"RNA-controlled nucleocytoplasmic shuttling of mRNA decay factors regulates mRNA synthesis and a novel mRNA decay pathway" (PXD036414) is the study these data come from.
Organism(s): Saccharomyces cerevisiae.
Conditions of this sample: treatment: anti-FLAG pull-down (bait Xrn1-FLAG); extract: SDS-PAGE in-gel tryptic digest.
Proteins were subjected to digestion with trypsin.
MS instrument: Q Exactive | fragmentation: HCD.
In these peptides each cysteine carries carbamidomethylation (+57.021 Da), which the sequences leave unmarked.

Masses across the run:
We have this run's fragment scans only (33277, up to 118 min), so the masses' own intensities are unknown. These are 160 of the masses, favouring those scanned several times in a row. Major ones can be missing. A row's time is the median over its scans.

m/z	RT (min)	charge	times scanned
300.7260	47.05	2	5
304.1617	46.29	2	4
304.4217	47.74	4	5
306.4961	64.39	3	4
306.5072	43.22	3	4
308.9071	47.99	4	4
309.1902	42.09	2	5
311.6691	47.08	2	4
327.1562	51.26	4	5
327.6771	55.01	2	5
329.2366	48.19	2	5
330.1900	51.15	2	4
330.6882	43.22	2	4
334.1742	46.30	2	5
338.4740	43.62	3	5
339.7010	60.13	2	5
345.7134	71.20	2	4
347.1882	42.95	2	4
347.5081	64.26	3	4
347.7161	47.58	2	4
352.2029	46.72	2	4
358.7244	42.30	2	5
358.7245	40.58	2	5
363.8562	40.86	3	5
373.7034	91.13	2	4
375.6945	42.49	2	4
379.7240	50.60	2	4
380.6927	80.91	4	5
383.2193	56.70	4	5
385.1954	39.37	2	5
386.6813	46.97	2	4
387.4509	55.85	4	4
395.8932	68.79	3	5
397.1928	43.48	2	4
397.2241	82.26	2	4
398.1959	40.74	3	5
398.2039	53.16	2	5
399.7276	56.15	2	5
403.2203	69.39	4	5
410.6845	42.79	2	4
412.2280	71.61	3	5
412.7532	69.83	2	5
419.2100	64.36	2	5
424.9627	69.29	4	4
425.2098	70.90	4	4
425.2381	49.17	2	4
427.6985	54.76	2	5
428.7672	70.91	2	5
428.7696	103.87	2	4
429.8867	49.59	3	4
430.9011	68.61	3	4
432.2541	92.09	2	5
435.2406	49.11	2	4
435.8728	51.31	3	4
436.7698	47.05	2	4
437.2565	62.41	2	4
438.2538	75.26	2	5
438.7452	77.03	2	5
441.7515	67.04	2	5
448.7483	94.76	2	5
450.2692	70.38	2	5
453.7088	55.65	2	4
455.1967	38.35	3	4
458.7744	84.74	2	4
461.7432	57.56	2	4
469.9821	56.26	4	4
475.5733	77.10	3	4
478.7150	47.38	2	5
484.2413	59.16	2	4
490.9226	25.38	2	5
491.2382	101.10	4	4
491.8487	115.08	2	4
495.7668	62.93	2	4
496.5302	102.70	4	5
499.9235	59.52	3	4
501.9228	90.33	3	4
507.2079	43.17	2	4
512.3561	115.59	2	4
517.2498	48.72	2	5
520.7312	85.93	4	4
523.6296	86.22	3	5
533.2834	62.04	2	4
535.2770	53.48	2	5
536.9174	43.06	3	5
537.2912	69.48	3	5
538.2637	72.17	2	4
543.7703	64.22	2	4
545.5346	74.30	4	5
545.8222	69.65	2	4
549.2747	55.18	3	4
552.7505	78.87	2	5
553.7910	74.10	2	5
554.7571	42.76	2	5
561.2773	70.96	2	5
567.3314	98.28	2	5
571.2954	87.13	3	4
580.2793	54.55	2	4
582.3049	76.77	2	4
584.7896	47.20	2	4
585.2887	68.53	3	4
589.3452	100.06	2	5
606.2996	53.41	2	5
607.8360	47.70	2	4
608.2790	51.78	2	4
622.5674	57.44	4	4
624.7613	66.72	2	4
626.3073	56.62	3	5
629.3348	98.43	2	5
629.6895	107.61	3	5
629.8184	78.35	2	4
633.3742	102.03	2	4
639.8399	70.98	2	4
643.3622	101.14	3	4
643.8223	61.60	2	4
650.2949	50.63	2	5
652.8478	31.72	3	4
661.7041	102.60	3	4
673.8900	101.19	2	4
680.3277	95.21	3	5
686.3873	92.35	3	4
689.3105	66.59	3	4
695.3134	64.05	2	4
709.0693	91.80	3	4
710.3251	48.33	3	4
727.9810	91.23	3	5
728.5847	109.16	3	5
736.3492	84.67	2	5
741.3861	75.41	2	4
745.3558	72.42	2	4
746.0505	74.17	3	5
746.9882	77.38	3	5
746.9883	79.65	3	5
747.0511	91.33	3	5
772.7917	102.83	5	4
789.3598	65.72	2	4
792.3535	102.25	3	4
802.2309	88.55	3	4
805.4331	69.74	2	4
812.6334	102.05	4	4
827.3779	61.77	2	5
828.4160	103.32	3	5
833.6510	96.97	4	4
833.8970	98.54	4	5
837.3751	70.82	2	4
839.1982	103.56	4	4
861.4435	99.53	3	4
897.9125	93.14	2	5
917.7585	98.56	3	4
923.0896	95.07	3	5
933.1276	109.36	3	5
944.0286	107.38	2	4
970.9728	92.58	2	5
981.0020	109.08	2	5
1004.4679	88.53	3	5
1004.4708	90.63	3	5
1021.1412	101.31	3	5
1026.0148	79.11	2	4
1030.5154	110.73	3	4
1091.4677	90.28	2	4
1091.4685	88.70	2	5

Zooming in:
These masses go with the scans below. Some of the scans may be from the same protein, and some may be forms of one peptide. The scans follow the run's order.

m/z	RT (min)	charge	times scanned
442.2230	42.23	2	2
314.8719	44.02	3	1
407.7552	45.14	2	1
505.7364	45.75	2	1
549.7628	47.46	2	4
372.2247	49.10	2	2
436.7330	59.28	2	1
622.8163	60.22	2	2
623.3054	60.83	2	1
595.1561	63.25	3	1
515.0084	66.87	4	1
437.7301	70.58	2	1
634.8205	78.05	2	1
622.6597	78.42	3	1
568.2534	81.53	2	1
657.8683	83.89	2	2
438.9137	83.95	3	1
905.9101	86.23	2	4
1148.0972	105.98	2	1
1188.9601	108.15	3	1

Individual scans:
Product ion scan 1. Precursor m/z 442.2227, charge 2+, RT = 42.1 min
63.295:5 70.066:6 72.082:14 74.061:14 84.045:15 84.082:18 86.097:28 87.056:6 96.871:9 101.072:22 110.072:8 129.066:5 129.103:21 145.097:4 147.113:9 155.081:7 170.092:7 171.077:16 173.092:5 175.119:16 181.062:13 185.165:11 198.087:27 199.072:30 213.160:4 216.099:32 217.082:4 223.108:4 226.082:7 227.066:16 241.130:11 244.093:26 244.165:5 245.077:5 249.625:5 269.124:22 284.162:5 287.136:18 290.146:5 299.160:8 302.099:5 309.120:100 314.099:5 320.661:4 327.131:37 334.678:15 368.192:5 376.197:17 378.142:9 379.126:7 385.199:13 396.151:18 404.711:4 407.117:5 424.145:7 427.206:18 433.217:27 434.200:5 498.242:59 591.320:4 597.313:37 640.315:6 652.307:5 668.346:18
Peak annotations:
- 498.242: y4
- 597.313: y5
- 216.099: b3
- 198.087: b3-18
- 433.217: precursor-18(2+)
- 269.124: b4-18
- 287.136: b4
- 427.206: y3
- 668.346: y6
- 376.197: y7-18(2+)
- 175.119: y1
- 334.678: y6(2+)
- 72.082: imm. V
- 74.061: imm. T
- 385.199: y7(2+)
- 299.160: y5(2+)
- 110.072: imm. H
- 155.081: internal TA-18
- 87.056: a2
- 290.146: y2
- 368.192: b5-18
- 249.625: y4(2+)
- 173.092: internal TA
- 145.097: internal TA-28
- 404.711: y8-18(2+)
Call: GGTAVAHDR - 99%
Source protein: ATP-dependent 6-phosphofructokinase subunit alpha (PFK1, P16861)

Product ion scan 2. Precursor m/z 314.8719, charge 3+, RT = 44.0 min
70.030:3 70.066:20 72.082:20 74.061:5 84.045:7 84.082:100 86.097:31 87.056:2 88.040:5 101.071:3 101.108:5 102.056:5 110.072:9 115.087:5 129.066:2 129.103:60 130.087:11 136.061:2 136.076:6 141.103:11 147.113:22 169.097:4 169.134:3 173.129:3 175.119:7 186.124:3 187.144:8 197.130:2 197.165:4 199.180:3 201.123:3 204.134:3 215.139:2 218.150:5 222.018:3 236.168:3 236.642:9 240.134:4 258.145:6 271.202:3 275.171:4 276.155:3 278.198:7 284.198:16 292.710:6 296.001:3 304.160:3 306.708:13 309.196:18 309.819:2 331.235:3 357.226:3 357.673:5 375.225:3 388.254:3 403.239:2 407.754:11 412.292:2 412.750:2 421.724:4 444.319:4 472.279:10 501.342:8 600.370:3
Peak annotations:
- 84.082: imm. K-17
- 129.103: y1-18
- 86.097: imm. L/I
- 147.113: y1
- 70.066: imm. P
- 72.082: imm. V
- 309.196: precursor-17(3+)
- 130.087: y1-17
- 407.754: y7(2+)
- 472.279: y4
- 236.642: y4(2+)
- 84.045: imm. E-18
- 258.145: y2-18
- 74.061: y1(2+)
- 101.108: a1
- 102.056: imm. E
- 600.370: y5
- 236.168: b4(2+)
- 276.155: y2
- 375.225: y3
- 357.226: y6(2+)
Call: KTLKPVEK - 99%
Source protein: Endoplasmic reticulum chaperone BiP (KAR2, P16474)

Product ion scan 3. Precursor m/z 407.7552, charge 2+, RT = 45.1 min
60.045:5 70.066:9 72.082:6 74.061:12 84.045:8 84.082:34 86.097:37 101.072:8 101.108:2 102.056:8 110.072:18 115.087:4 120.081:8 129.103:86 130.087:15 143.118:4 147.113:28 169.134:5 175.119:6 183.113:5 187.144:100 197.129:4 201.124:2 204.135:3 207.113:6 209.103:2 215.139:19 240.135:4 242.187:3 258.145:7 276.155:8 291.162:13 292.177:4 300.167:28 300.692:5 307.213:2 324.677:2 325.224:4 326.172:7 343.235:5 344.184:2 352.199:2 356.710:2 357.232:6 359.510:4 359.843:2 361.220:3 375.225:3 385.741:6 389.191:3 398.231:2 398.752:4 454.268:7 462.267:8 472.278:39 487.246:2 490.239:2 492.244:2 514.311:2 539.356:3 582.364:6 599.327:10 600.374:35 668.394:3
Against scan 2, this peptide measures about 128.10 Da lighter. Recurring here: that scan's y1, y2, y3, y4, y5 and y6(2+).
Peak annotations:
- 187.144: a2
- 129.103: y1-18
- 472.278: y4
- 86.097: imm. L/I
- 600.374: y5
- 84.082: imm. K-17
- 147.113: y1
- 215.139: b2
- 130.087: y1-17
- 74.061: a1
- 70.066: imm. P
- 276.155: y2
- 84.045: imm. E-18
- 102.056: imm. E
- 454.268: y4-18
- 258.145: y2-18
- 326.172: internal PVE
- 72.082: imm. V
- 357.232: y6(2+)
- 582.364: y5-18
- 343.235: b3
- 300.692: y5(2+)
- 197.129: b2-18
- 398.752: precursor-18(2+)
- 325.224: b3-18
- 292.177: y5-17(2+)
- 242.187: internal LK
- 375.225: y3
- 668.394: b6
- 539.356: b5
- 101.108: imm. K
Call: TLKPVEK - 99%
Source protein: Endoplasmic reticulum chaperone BiP (KAR2, P16474)

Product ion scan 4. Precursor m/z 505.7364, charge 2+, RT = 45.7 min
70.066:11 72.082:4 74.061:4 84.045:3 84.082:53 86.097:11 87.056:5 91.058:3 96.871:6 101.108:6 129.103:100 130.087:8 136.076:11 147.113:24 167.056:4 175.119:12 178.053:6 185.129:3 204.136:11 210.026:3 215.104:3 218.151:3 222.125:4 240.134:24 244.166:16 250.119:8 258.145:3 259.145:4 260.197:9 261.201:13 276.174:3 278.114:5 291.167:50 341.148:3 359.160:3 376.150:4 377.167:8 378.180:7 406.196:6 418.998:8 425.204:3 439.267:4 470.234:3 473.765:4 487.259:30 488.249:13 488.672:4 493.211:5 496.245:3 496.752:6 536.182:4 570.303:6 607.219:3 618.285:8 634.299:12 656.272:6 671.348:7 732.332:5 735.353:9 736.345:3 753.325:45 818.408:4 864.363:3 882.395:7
Peak annotations:
- 129.103: y1-18
- 84.082: imm. K-17
- 753.325: y6
- 240.134: b2-18
- 147.113: y1
- 136.076: imm. Y
- 70.066: imm. P
- 377.167: y6(2+)
- 130.087: y1-17
- 378.180: y3
- 656.272: y5
- 101.108: a1
- 493.211: y4
- 536.182: internal PYDC
- 376.150: internal PYD
- 84.045: imm. E-18
- 864.363: b7
- 258.145: b2
- 607.219: internal PYDCA
- 218.151: y2
Call: KEPYDCAK - 99%
Source protein: Serine/threonine-protein kinase KSP1 (KSP1, P38691)

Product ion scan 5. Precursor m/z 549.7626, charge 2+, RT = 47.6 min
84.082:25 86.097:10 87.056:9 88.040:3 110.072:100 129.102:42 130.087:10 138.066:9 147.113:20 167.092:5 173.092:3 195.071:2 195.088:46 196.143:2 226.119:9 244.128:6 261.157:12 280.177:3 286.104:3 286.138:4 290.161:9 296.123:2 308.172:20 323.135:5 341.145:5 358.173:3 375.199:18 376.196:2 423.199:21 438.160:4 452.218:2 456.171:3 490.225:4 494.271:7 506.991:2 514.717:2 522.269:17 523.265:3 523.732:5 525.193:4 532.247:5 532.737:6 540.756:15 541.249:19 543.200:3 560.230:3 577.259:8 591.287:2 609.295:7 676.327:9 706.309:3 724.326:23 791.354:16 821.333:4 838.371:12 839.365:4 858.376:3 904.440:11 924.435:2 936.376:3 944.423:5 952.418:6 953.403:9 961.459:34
Peak annotations:
- 110.072: imm. H
- 195.088: b2
- 129.102: y1-18
- 961.459: y9
- 84.082: imm. K-17
- 724.326: b7
- 423.199: b4
- 308.172: b3
- 147.113: y1
- 541.249: precursor-17(2+)
- 375.199: y3
- 522.269: b5
- 791.354: y7
- 540.756: precursor-18(2+)
- 261.157: y2
- 838.371: b8
- 904.440: y8
- 130.087: y1-17
- 86.097: imm. L/I
- 676.327: y6
- 290.161: b3-18
- 87.056: imm. N
- 577.259: y5
- 609.295: b6
- 494.271: a5
- 952.418: b9
- 244.128: y2-17
- 167.092: a2
- 286.138: internal GID
- 490.225: y4
- 88.040: imm. D
- 358.173: y3-17
- 280.177: a3
- 560.230: y5-17
- 591.287: b6-18
Call: HGIDVSDNNK - 99%
Source protein: Endoplasmic reticulum chaperone BiP (KAR2, P16474)

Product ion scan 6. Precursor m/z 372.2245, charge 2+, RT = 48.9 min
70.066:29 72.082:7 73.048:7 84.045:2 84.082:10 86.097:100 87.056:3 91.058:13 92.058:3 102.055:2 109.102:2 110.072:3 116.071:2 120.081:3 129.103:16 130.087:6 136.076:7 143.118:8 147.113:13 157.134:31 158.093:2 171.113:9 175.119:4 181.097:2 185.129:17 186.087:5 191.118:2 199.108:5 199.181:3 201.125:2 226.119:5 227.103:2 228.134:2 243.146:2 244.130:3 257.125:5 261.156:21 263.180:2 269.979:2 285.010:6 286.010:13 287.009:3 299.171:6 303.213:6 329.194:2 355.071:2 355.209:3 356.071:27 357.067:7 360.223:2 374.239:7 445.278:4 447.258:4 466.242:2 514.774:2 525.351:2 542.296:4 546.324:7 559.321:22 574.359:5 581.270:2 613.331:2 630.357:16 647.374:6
Peak annotations:
- 86.097: imm. L/I
- 157.134: a2
- 559.321: y5
- 261.156: y2
- 185.129: b2
- 630.357: y6
- 129.103: y1-18
- 147.113: y1
- 84.082: imm. K-17
- 374.239: y3
- 130.087: y1-17
- 299.171: b3
- 186.087: internal AN
- 257.125: internal ANA
- 445.278: y4
- 542.296: y5-17
- 87.056: imm. N
- 244.130: y2-17
- 613.331: y6-17
- 243.146: y2-18
- 158.093: internal AN-28
- 228.134: internal IN
Call: LANAINK - 99%
Source protein: Nucleolar protein 58 (NOP58, Q12499)

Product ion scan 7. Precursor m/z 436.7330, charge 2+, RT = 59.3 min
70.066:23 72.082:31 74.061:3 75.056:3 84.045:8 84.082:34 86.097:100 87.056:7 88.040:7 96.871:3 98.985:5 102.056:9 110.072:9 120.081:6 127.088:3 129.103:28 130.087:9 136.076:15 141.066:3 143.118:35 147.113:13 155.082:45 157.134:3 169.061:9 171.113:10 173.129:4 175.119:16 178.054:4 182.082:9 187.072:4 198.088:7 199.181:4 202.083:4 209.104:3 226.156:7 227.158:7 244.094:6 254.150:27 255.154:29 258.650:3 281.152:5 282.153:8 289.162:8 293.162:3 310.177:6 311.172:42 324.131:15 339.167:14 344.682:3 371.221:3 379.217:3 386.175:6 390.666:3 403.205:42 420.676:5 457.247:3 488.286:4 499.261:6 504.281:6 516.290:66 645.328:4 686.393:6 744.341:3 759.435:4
Peak annotations:
- 86.097: imm. L/I
- 516.290: y4
- 403.205: y3
- 175.119: y1
- 339.167: b4-18
- 102.056: a1
- 169.061: b2-18
- 289.162: y2
- 84.045: imm. E-18
- 87.056: imm. N
- 386.175: y3-17
- 499.261: y4-17
- 244.094: b3
- 686.393: y6
- 187.072: b2
- 258.650: y4(2+)
Call: EGGILNNR - 99%
Source protein: Serine/threonine-protein kinase KSP1 (KSP1, P38691)

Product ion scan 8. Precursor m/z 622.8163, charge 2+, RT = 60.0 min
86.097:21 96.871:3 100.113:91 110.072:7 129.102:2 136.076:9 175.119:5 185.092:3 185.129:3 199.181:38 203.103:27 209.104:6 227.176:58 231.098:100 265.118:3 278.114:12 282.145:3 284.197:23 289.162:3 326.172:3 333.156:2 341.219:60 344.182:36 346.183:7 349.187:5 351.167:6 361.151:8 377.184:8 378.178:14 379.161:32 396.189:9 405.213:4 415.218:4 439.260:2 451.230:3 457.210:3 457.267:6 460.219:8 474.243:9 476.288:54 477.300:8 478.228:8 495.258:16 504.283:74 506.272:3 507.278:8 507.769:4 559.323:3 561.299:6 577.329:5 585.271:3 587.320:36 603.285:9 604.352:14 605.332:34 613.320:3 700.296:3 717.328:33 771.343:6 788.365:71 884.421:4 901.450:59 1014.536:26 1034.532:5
Peak annotations:
- 231.098: b2
- 788.365: y7
- 901.450: y8
- 344.182: b3
- 717.328: y6
- 203.103: a2
- 1014.536: y9
- 86.097: imm. L/I
- 474.243: y4
- 603.285: y5
- 346.183: y3
- 771.343: y7-17
- 457.267: b4
- 175.119: y1
- 884.421: y8-17
- 507.769: y9(2+)
- 289.162: y2
- 451.230: y8(2+)
- 326.172: b3-18
- 585.271: y5-18
- 700.296: y6-17
- 439.260: b4-18
Call: TEILANEQGNR - 99%
Source protein: Endoplasmic reticulum chaperone BiP (KAR2, P16474)

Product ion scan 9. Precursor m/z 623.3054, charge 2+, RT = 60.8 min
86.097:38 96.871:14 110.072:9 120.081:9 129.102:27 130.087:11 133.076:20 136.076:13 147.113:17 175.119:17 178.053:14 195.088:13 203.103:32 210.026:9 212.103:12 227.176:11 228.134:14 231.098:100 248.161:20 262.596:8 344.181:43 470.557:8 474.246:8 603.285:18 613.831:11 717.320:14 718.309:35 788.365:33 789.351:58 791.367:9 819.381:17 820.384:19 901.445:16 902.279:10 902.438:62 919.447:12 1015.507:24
Relative to scan 8, the neutral mass is about 0.98 Da heavier. The peaks in common include that scan's b2, b3, y1, y4 and y5. Shifted by that mass: scan 8's y6 to 718.309, y7 to 789.351, y8 to 902.438, y9 to 1015.507.
Peak annotations:
- 231.098: b2
- 902.438: y8
- 789.351: y7
- 344.181: b3
- 86.097: imm. L/I
- 718.309: y6
- 203.103: a2
- 1015.507: y9
- 603.285: y5
- 175.119: y1
- 227.176: internal IL
- 474.246: y4
Call: TEILAN[+0.9840]EQGNR - 98%
Source protein: Endoplasmic reticulum chaperone BiP (KAR2, P16474)

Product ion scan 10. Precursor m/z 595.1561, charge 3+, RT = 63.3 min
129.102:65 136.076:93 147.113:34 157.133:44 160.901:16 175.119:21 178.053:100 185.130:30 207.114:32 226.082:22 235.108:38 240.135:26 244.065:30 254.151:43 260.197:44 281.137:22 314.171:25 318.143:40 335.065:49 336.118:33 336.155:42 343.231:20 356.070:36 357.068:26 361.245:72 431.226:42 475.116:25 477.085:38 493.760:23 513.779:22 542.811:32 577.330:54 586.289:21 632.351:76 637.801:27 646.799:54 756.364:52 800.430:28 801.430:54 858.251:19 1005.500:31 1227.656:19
Peak annotations: -
Call: unidentified

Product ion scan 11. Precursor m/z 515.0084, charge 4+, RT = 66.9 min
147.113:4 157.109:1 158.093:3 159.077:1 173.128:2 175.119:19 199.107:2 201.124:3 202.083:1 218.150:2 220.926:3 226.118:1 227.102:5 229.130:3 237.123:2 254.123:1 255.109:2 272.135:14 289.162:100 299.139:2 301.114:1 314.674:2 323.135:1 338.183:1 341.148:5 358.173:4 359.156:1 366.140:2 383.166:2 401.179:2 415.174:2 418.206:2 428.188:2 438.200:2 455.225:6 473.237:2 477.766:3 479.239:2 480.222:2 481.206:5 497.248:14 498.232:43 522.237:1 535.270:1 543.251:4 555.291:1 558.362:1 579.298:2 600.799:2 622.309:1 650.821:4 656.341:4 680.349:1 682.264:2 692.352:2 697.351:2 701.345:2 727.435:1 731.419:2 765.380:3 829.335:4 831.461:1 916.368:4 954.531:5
Peak annotations:
- 543.251: b5
- 656.341: b6
- 147.113: y1
- 650.821: y12(2+)
- 701.345: y13(2+)
- 692.352: y6
- 555.291: y5
- 535.270: y9(2+)
- 622.309: y11(2+)
Call: VGRDDITGSSTYIHVHDGK - 90%
Source protein: Ribosome biogenesis protein NSA1 (NSA1, P53136)

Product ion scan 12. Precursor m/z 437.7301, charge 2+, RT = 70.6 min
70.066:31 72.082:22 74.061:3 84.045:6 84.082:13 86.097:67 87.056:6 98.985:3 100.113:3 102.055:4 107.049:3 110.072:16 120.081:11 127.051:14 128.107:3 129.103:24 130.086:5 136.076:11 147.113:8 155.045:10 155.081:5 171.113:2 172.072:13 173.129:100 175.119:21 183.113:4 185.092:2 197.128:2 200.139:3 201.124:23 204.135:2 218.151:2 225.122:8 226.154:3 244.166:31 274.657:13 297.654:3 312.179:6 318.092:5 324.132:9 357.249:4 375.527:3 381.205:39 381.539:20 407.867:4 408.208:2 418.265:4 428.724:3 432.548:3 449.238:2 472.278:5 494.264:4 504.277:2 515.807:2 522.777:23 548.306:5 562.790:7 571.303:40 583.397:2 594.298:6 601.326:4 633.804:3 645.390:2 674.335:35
Peak annotations:
- 173.129: a2
- 86.097: imm. L/I
- 674.335: y6
- 244.166: y2
- 70.066: imm. P
- 129.103: y1-18
- 201.124: b2
- 84.082: imm. K-17
- 147.113: y1
- 318.092: internal SDD
- 130.086: y1-17
- 472.278: y4
- 183.113: b2-18
- 357.249: y3
- 428.724: precursor-18(2+)
- 226.154: y2-18
Call: SLSDDLPK - 99%
Source protein: Ribosome biogenesis protein NSA1 (NSA1, P53136)

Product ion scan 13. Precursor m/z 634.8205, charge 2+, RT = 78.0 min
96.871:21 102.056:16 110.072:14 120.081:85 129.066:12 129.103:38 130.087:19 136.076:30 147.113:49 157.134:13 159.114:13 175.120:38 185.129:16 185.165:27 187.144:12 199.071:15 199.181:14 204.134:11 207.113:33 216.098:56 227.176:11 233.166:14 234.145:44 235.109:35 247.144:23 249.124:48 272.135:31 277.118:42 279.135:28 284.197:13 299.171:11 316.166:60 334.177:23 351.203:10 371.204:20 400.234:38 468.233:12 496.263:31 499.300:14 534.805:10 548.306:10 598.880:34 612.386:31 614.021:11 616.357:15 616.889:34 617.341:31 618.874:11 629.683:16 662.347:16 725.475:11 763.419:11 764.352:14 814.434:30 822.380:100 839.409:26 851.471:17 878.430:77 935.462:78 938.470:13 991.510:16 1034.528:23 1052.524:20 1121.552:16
Peak annotations:
- 822.380: y7
- 120.081: imm. F
- 935.462: y8
- 316.166: b3-18
- 147.113: y1
- 234.145: y2
- 129.103: y1-18
- 235.109: b2
- 207.113: a2
- 1034.528: y9
- 334.177: b3
- 130.087: y1-17
- 1121.552: y10
- 662.347: y6
- 468.233: y8(2+)
- 548.306: y5
Call: FSVLCNSNISK - 99%
Source protein: Exosome complex exonuclease RRP6 (RRP6, Q12149)

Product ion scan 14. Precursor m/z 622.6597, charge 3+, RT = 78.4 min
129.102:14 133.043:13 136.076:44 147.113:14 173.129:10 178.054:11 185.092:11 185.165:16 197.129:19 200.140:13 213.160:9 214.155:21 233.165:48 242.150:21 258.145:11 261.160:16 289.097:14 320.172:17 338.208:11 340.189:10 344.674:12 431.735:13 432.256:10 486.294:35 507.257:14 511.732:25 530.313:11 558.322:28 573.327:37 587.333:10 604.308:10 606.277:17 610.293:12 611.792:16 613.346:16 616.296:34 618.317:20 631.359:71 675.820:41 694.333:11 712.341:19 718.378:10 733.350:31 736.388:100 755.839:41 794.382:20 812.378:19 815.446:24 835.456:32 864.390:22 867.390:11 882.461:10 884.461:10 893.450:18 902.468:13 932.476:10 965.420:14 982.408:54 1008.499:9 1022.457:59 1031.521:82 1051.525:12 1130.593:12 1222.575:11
Peak annotations:
- 736.388: y6
- 1031.521: b9
- 631.359: b5
- 136.076: imm. Y
- 573.327: y5
- 486.294: y4
- 835.456: y7
- 815.446: b7
- 618.317: y11(2+)
- 320.172: b2
- 613.346: b5-18
- 129.102: y1-18
- 507.257: b9-18(2+)
- 147.113: y1
- 902.468: b8
- 1051.525: y9
- 1130.593: b10
- 258.145: y2-18
- 530.313: b4
- 185.092: internal PS
- 340.189: internal PIE
- 718.378: y6-18
- 884.461: b8-18
Call: YRPLTPSSEVYSPIEK - 99%
Source protein: Exosome complex exonuclease RRP6 (RRP6, Q12149)

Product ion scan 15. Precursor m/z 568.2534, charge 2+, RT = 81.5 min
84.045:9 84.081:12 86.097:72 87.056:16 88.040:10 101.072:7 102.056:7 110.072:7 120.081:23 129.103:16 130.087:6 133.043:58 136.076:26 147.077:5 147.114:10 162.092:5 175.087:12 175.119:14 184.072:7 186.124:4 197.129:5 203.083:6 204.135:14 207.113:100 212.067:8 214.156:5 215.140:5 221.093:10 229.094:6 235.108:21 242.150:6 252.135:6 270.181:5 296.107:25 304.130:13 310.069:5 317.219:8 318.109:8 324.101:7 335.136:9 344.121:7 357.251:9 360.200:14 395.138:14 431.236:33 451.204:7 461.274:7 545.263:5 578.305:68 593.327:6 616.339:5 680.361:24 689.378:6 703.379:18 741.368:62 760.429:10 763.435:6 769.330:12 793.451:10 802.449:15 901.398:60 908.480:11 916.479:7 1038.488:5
Peak annotations:
- 207.113: a2
- 578.305: y5
- 741.368: y6
- 901.398: y7
- 133.043: imm. C(cam)
- 431.236: y4
- 136.076: imm. Y
- 296.107: internal CY-28
- 120.081: imm. F
- 235.108: b2
- 87.056: imm. N
- 360.200: y3
- 175.119: y1
- 395.138: b3
- 451.204: y7(2+)
- 324.101: internal CY
Call: SFCYFAANR - 99%
Source protein: Serine/threonine-protein kinase KSP1 (KSP1, P38691)
Probably mixed in: NNDISFEIGK/2 at m/z 568.78, with y1 147.114, y2 204.135, b2 229.094, y3 317.219, b3 344.121, y5 593.327, y6 680.361, y7 793.451

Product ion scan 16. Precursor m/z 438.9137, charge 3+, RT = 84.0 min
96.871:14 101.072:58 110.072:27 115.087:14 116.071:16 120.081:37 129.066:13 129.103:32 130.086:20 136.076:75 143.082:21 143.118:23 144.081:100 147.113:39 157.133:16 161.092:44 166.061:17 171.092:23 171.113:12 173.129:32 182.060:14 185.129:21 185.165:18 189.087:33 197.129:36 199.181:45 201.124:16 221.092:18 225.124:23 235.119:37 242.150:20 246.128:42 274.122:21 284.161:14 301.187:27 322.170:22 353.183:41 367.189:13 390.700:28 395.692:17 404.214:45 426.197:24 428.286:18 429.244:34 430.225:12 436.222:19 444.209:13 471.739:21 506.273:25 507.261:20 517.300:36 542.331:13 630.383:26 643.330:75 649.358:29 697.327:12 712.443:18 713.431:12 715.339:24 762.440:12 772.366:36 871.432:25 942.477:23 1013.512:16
Peak annotations:
- 101.072: imm. Q
- 404.214: y4
- 147.113: y1
- 517.300: y5
- 129.103: y1-18
- 630.383: y6
- 426.197: b5-18
- 130.086: y1-17
- 444.209: b5
Call: SPASTIQILGAEK - 90%
Source protein: Nucleolar protein 58 (NOP58, Q12499)
Probably mixed in: TSIAAVEDHIMK/3 at m/z 438.90, with b2 189.087, y6 772.366, y7 871.432, y8 942.477, y9 1013.512

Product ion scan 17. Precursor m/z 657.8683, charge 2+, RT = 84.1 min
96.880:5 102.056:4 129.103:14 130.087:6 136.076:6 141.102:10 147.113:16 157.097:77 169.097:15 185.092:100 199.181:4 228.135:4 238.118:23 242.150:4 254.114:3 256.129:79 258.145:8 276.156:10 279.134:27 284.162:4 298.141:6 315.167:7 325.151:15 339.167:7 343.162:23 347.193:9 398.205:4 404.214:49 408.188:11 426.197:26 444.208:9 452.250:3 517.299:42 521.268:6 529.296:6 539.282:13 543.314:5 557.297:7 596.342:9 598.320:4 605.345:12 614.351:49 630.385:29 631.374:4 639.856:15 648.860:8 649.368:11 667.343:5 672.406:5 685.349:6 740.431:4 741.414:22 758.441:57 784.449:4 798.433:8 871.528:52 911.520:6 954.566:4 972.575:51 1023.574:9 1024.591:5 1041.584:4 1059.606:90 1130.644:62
Same neutral mass as scan 16, at another charge and at about the same time. Shared peaks include scan 16's b5, y1, y4, y5 and y6.
Peak annotations:
- 185.092: b2
- 1059.606: y10
- 256.129: b3
- 157.097: a2
- 1130.644: y11
- 758.441: y7
- 871.528: y8
- 972.575: y9
- 404.214: y4
- 614.351: y12(2+)
- 517.299: y5
- 630.385: y6
- 426.197: b5-18
- 238.118: b3-18
- 343.162: b4
- 741.414: y7-17
- 147.113: y1
- 325.151: b4-18
- 169.097: internal PA
- 129.103: y1-18
- 539.282: b6-18
- 605.345: y12-18(2+)
- 276.156: y2
- 141.102: internal PA-28
- 347.193: y3
- 444.208: b5
- 258.145: y2-18
- 648.860: precursor-18(2+)
- 798.433: b8
- 557.297: b6
- 315.167: a4
- 685.349: b7
- 130.087: y1-17
- 529.296: a6
- 911.520: b9
- 667.343: b7-18
- 102.056: imm. E
- 740.431: y7-18
- 228.135: a3
- 954.566: y9-18
- 242.150: internal IQ
- 598.320: internal PASTIQ
Call: SPASTIQILGAEK - 99%
Source protein: Nucleolar protein 58 (NOP58, Q12499)

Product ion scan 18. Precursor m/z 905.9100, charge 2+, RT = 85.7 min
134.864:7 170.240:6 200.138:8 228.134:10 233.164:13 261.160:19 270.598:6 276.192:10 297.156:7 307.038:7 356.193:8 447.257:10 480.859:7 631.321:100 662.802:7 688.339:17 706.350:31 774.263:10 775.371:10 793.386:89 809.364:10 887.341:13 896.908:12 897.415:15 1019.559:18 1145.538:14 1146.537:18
Peak annotations: -
Call: unassigned

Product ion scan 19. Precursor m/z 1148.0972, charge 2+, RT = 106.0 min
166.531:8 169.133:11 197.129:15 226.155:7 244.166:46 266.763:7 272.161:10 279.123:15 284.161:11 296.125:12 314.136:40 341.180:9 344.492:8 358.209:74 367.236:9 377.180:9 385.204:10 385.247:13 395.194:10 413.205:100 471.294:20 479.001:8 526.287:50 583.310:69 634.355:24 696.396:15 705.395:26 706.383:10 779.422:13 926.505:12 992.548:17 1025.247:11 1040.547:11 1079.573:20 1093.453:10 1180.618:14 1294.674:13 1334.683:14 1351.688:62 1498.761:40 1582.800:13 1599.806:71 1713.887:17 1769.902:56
Peak annotations:
- 413.205: b4
- 358.209: y3
- 1599.806: y15
- 583.310: b6
- 1351.688: y13
- 1769.902: y17
- 526.287: b5
- 244.166: y2
- 1498.761: y14
- 314.136: b3
- 705.395: y6
- 634.355: y5
- 1079.573: y10
- 471.294: y4
- 992.548: y9
- 197.129: internal PV
- 696.396: b7
- 1180.618: y11
- 1294.674: y12
- 385.247: internal IGIT
- 926.505: b9-18
- 296.125: b3-18
- 284.161: internal SPV
- 169.133: internal PV-28
- 395.194: b4-18
- 272.161: internal GIT
- 367.236: internal PVIG
- 341.180: y3-17
- 226.155: y2-18
Call: [+42.0106]-SSPVIGITFGNTSSSIAYINPK - 99%
Source protein: Ribosome-associated complex subunit SSZ1 (SSZ1, P38788)

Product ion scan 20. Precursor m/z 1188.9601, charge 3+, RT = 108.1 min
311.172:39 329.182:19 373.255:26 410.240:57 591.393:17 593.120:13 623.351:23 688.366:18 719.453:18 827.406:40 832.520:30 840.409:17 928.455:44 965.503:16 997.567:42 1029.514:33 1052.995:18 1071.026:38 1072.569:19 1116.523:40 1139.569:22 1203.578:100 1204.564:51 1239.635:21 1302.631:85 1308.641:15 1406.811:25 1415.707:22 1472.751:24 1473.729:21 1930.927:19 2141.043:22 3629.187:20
Peak annotations:
- 1203.578: y11
- 1302.631: y12
- 410.240: b4-18
- 928.455: y8
- 1116.523: y10
- 827.406: y7
- 311.172: b3-18
- 1071.026: y20(2+)
- 1029.514: y9
- 832.520: b8-18
- 373.255: y3
- 1406.811: b13-18
- 1472.751: y14
- 623.351: y5
- 1139.569: y11-64
- 1415.707: y13
- 2141.043: y20
- 329.182: b3
- 1930.927: y18
- 719.453: b7-18
- 965.503: y9-64
Call: IQSVPLVIGQFLEPIDQNTGIVSSTTGM[+15.9949]SYVVR - 90%
Source protein: 26S proteasome regulatory subunit 6B homolog (RPT3, P33298)

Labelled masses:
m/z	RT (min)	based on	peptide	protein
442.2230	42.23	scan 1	GGTAVAHDR	PFK1
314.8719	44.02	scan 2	KTLKPVEK	KAR2
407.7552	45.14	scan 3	TLKPVEK	KAR2
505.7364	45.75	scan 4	KEPYDCAK	KSP1
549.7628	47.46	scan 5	HGIDVSDNNK	KAR2
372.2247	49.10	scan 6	LANAINK	NOP58
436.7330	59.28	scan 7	EGGILNNR	KSP1
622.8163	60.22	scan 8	TEILANEQGNR	KAR2
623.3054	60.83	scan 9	TEILAN[+0.9840]EQGNR	KAR2
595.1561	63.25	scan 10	unknown	-
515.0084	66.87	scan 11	VGRDDITGSSTYIHVHDGK	NSA1
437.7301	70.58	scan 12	SLSDDLPK	NSA1
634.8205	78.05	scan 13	FSVLCNSNISK	RRP6
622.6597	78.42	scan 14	YRPLTPSSEVYSPIEK	RRP6
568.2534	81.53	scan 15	SFCYFAANR	KSP1
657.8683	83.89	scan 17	SPASTIQILGAEK	NOP58
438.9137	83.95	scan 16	SPASTIQILGAEK	NOP58
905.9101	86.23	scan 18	unknown	-
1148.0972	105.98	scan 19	[+42.0106]-SSPVIGITFGNTSSSIAYINPK	SSZ1
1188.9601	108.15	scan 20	IQSVPLVIGQFLEPIDQNTGIVSSTTGM[+15.9949]SYVVR	RPT3

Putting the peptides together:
- Scans 2, 3, 5, 8 and 9: 4 peptides of Endoplasmic reticulum chaperone BiP (KAR2, P16474). These scans cover residues 72-82, 294-303 and 357-364 of its 682 residues.
- Scans 4, 7 and 15: 3 peptides of Serine/threonine-protein kinase KSP1 (KSP1, P38691). These scans cover residues 10-17, 262-269 and 298-306 of its 1029 residues.
- Scans 6, 16 and 17: 2 peptides of Nucleolar protein 58 (NOP58, Q12499). These scans cover residues 94-100 and 312-324 of its 511 residues.
- Scans 11 and 12: 2 peptides of Ribosome biogenesis protein NSA1 (NSA1, P53136). These scans cover residues 95-102 and 355-373 of its 463 residues.
- Scans 13 and 14: 2 peptides of Exosome complex exonuclease RRP6 (RRP6, Q12149). These scans cover residues 406-421 and 549-559 of its 733 residues.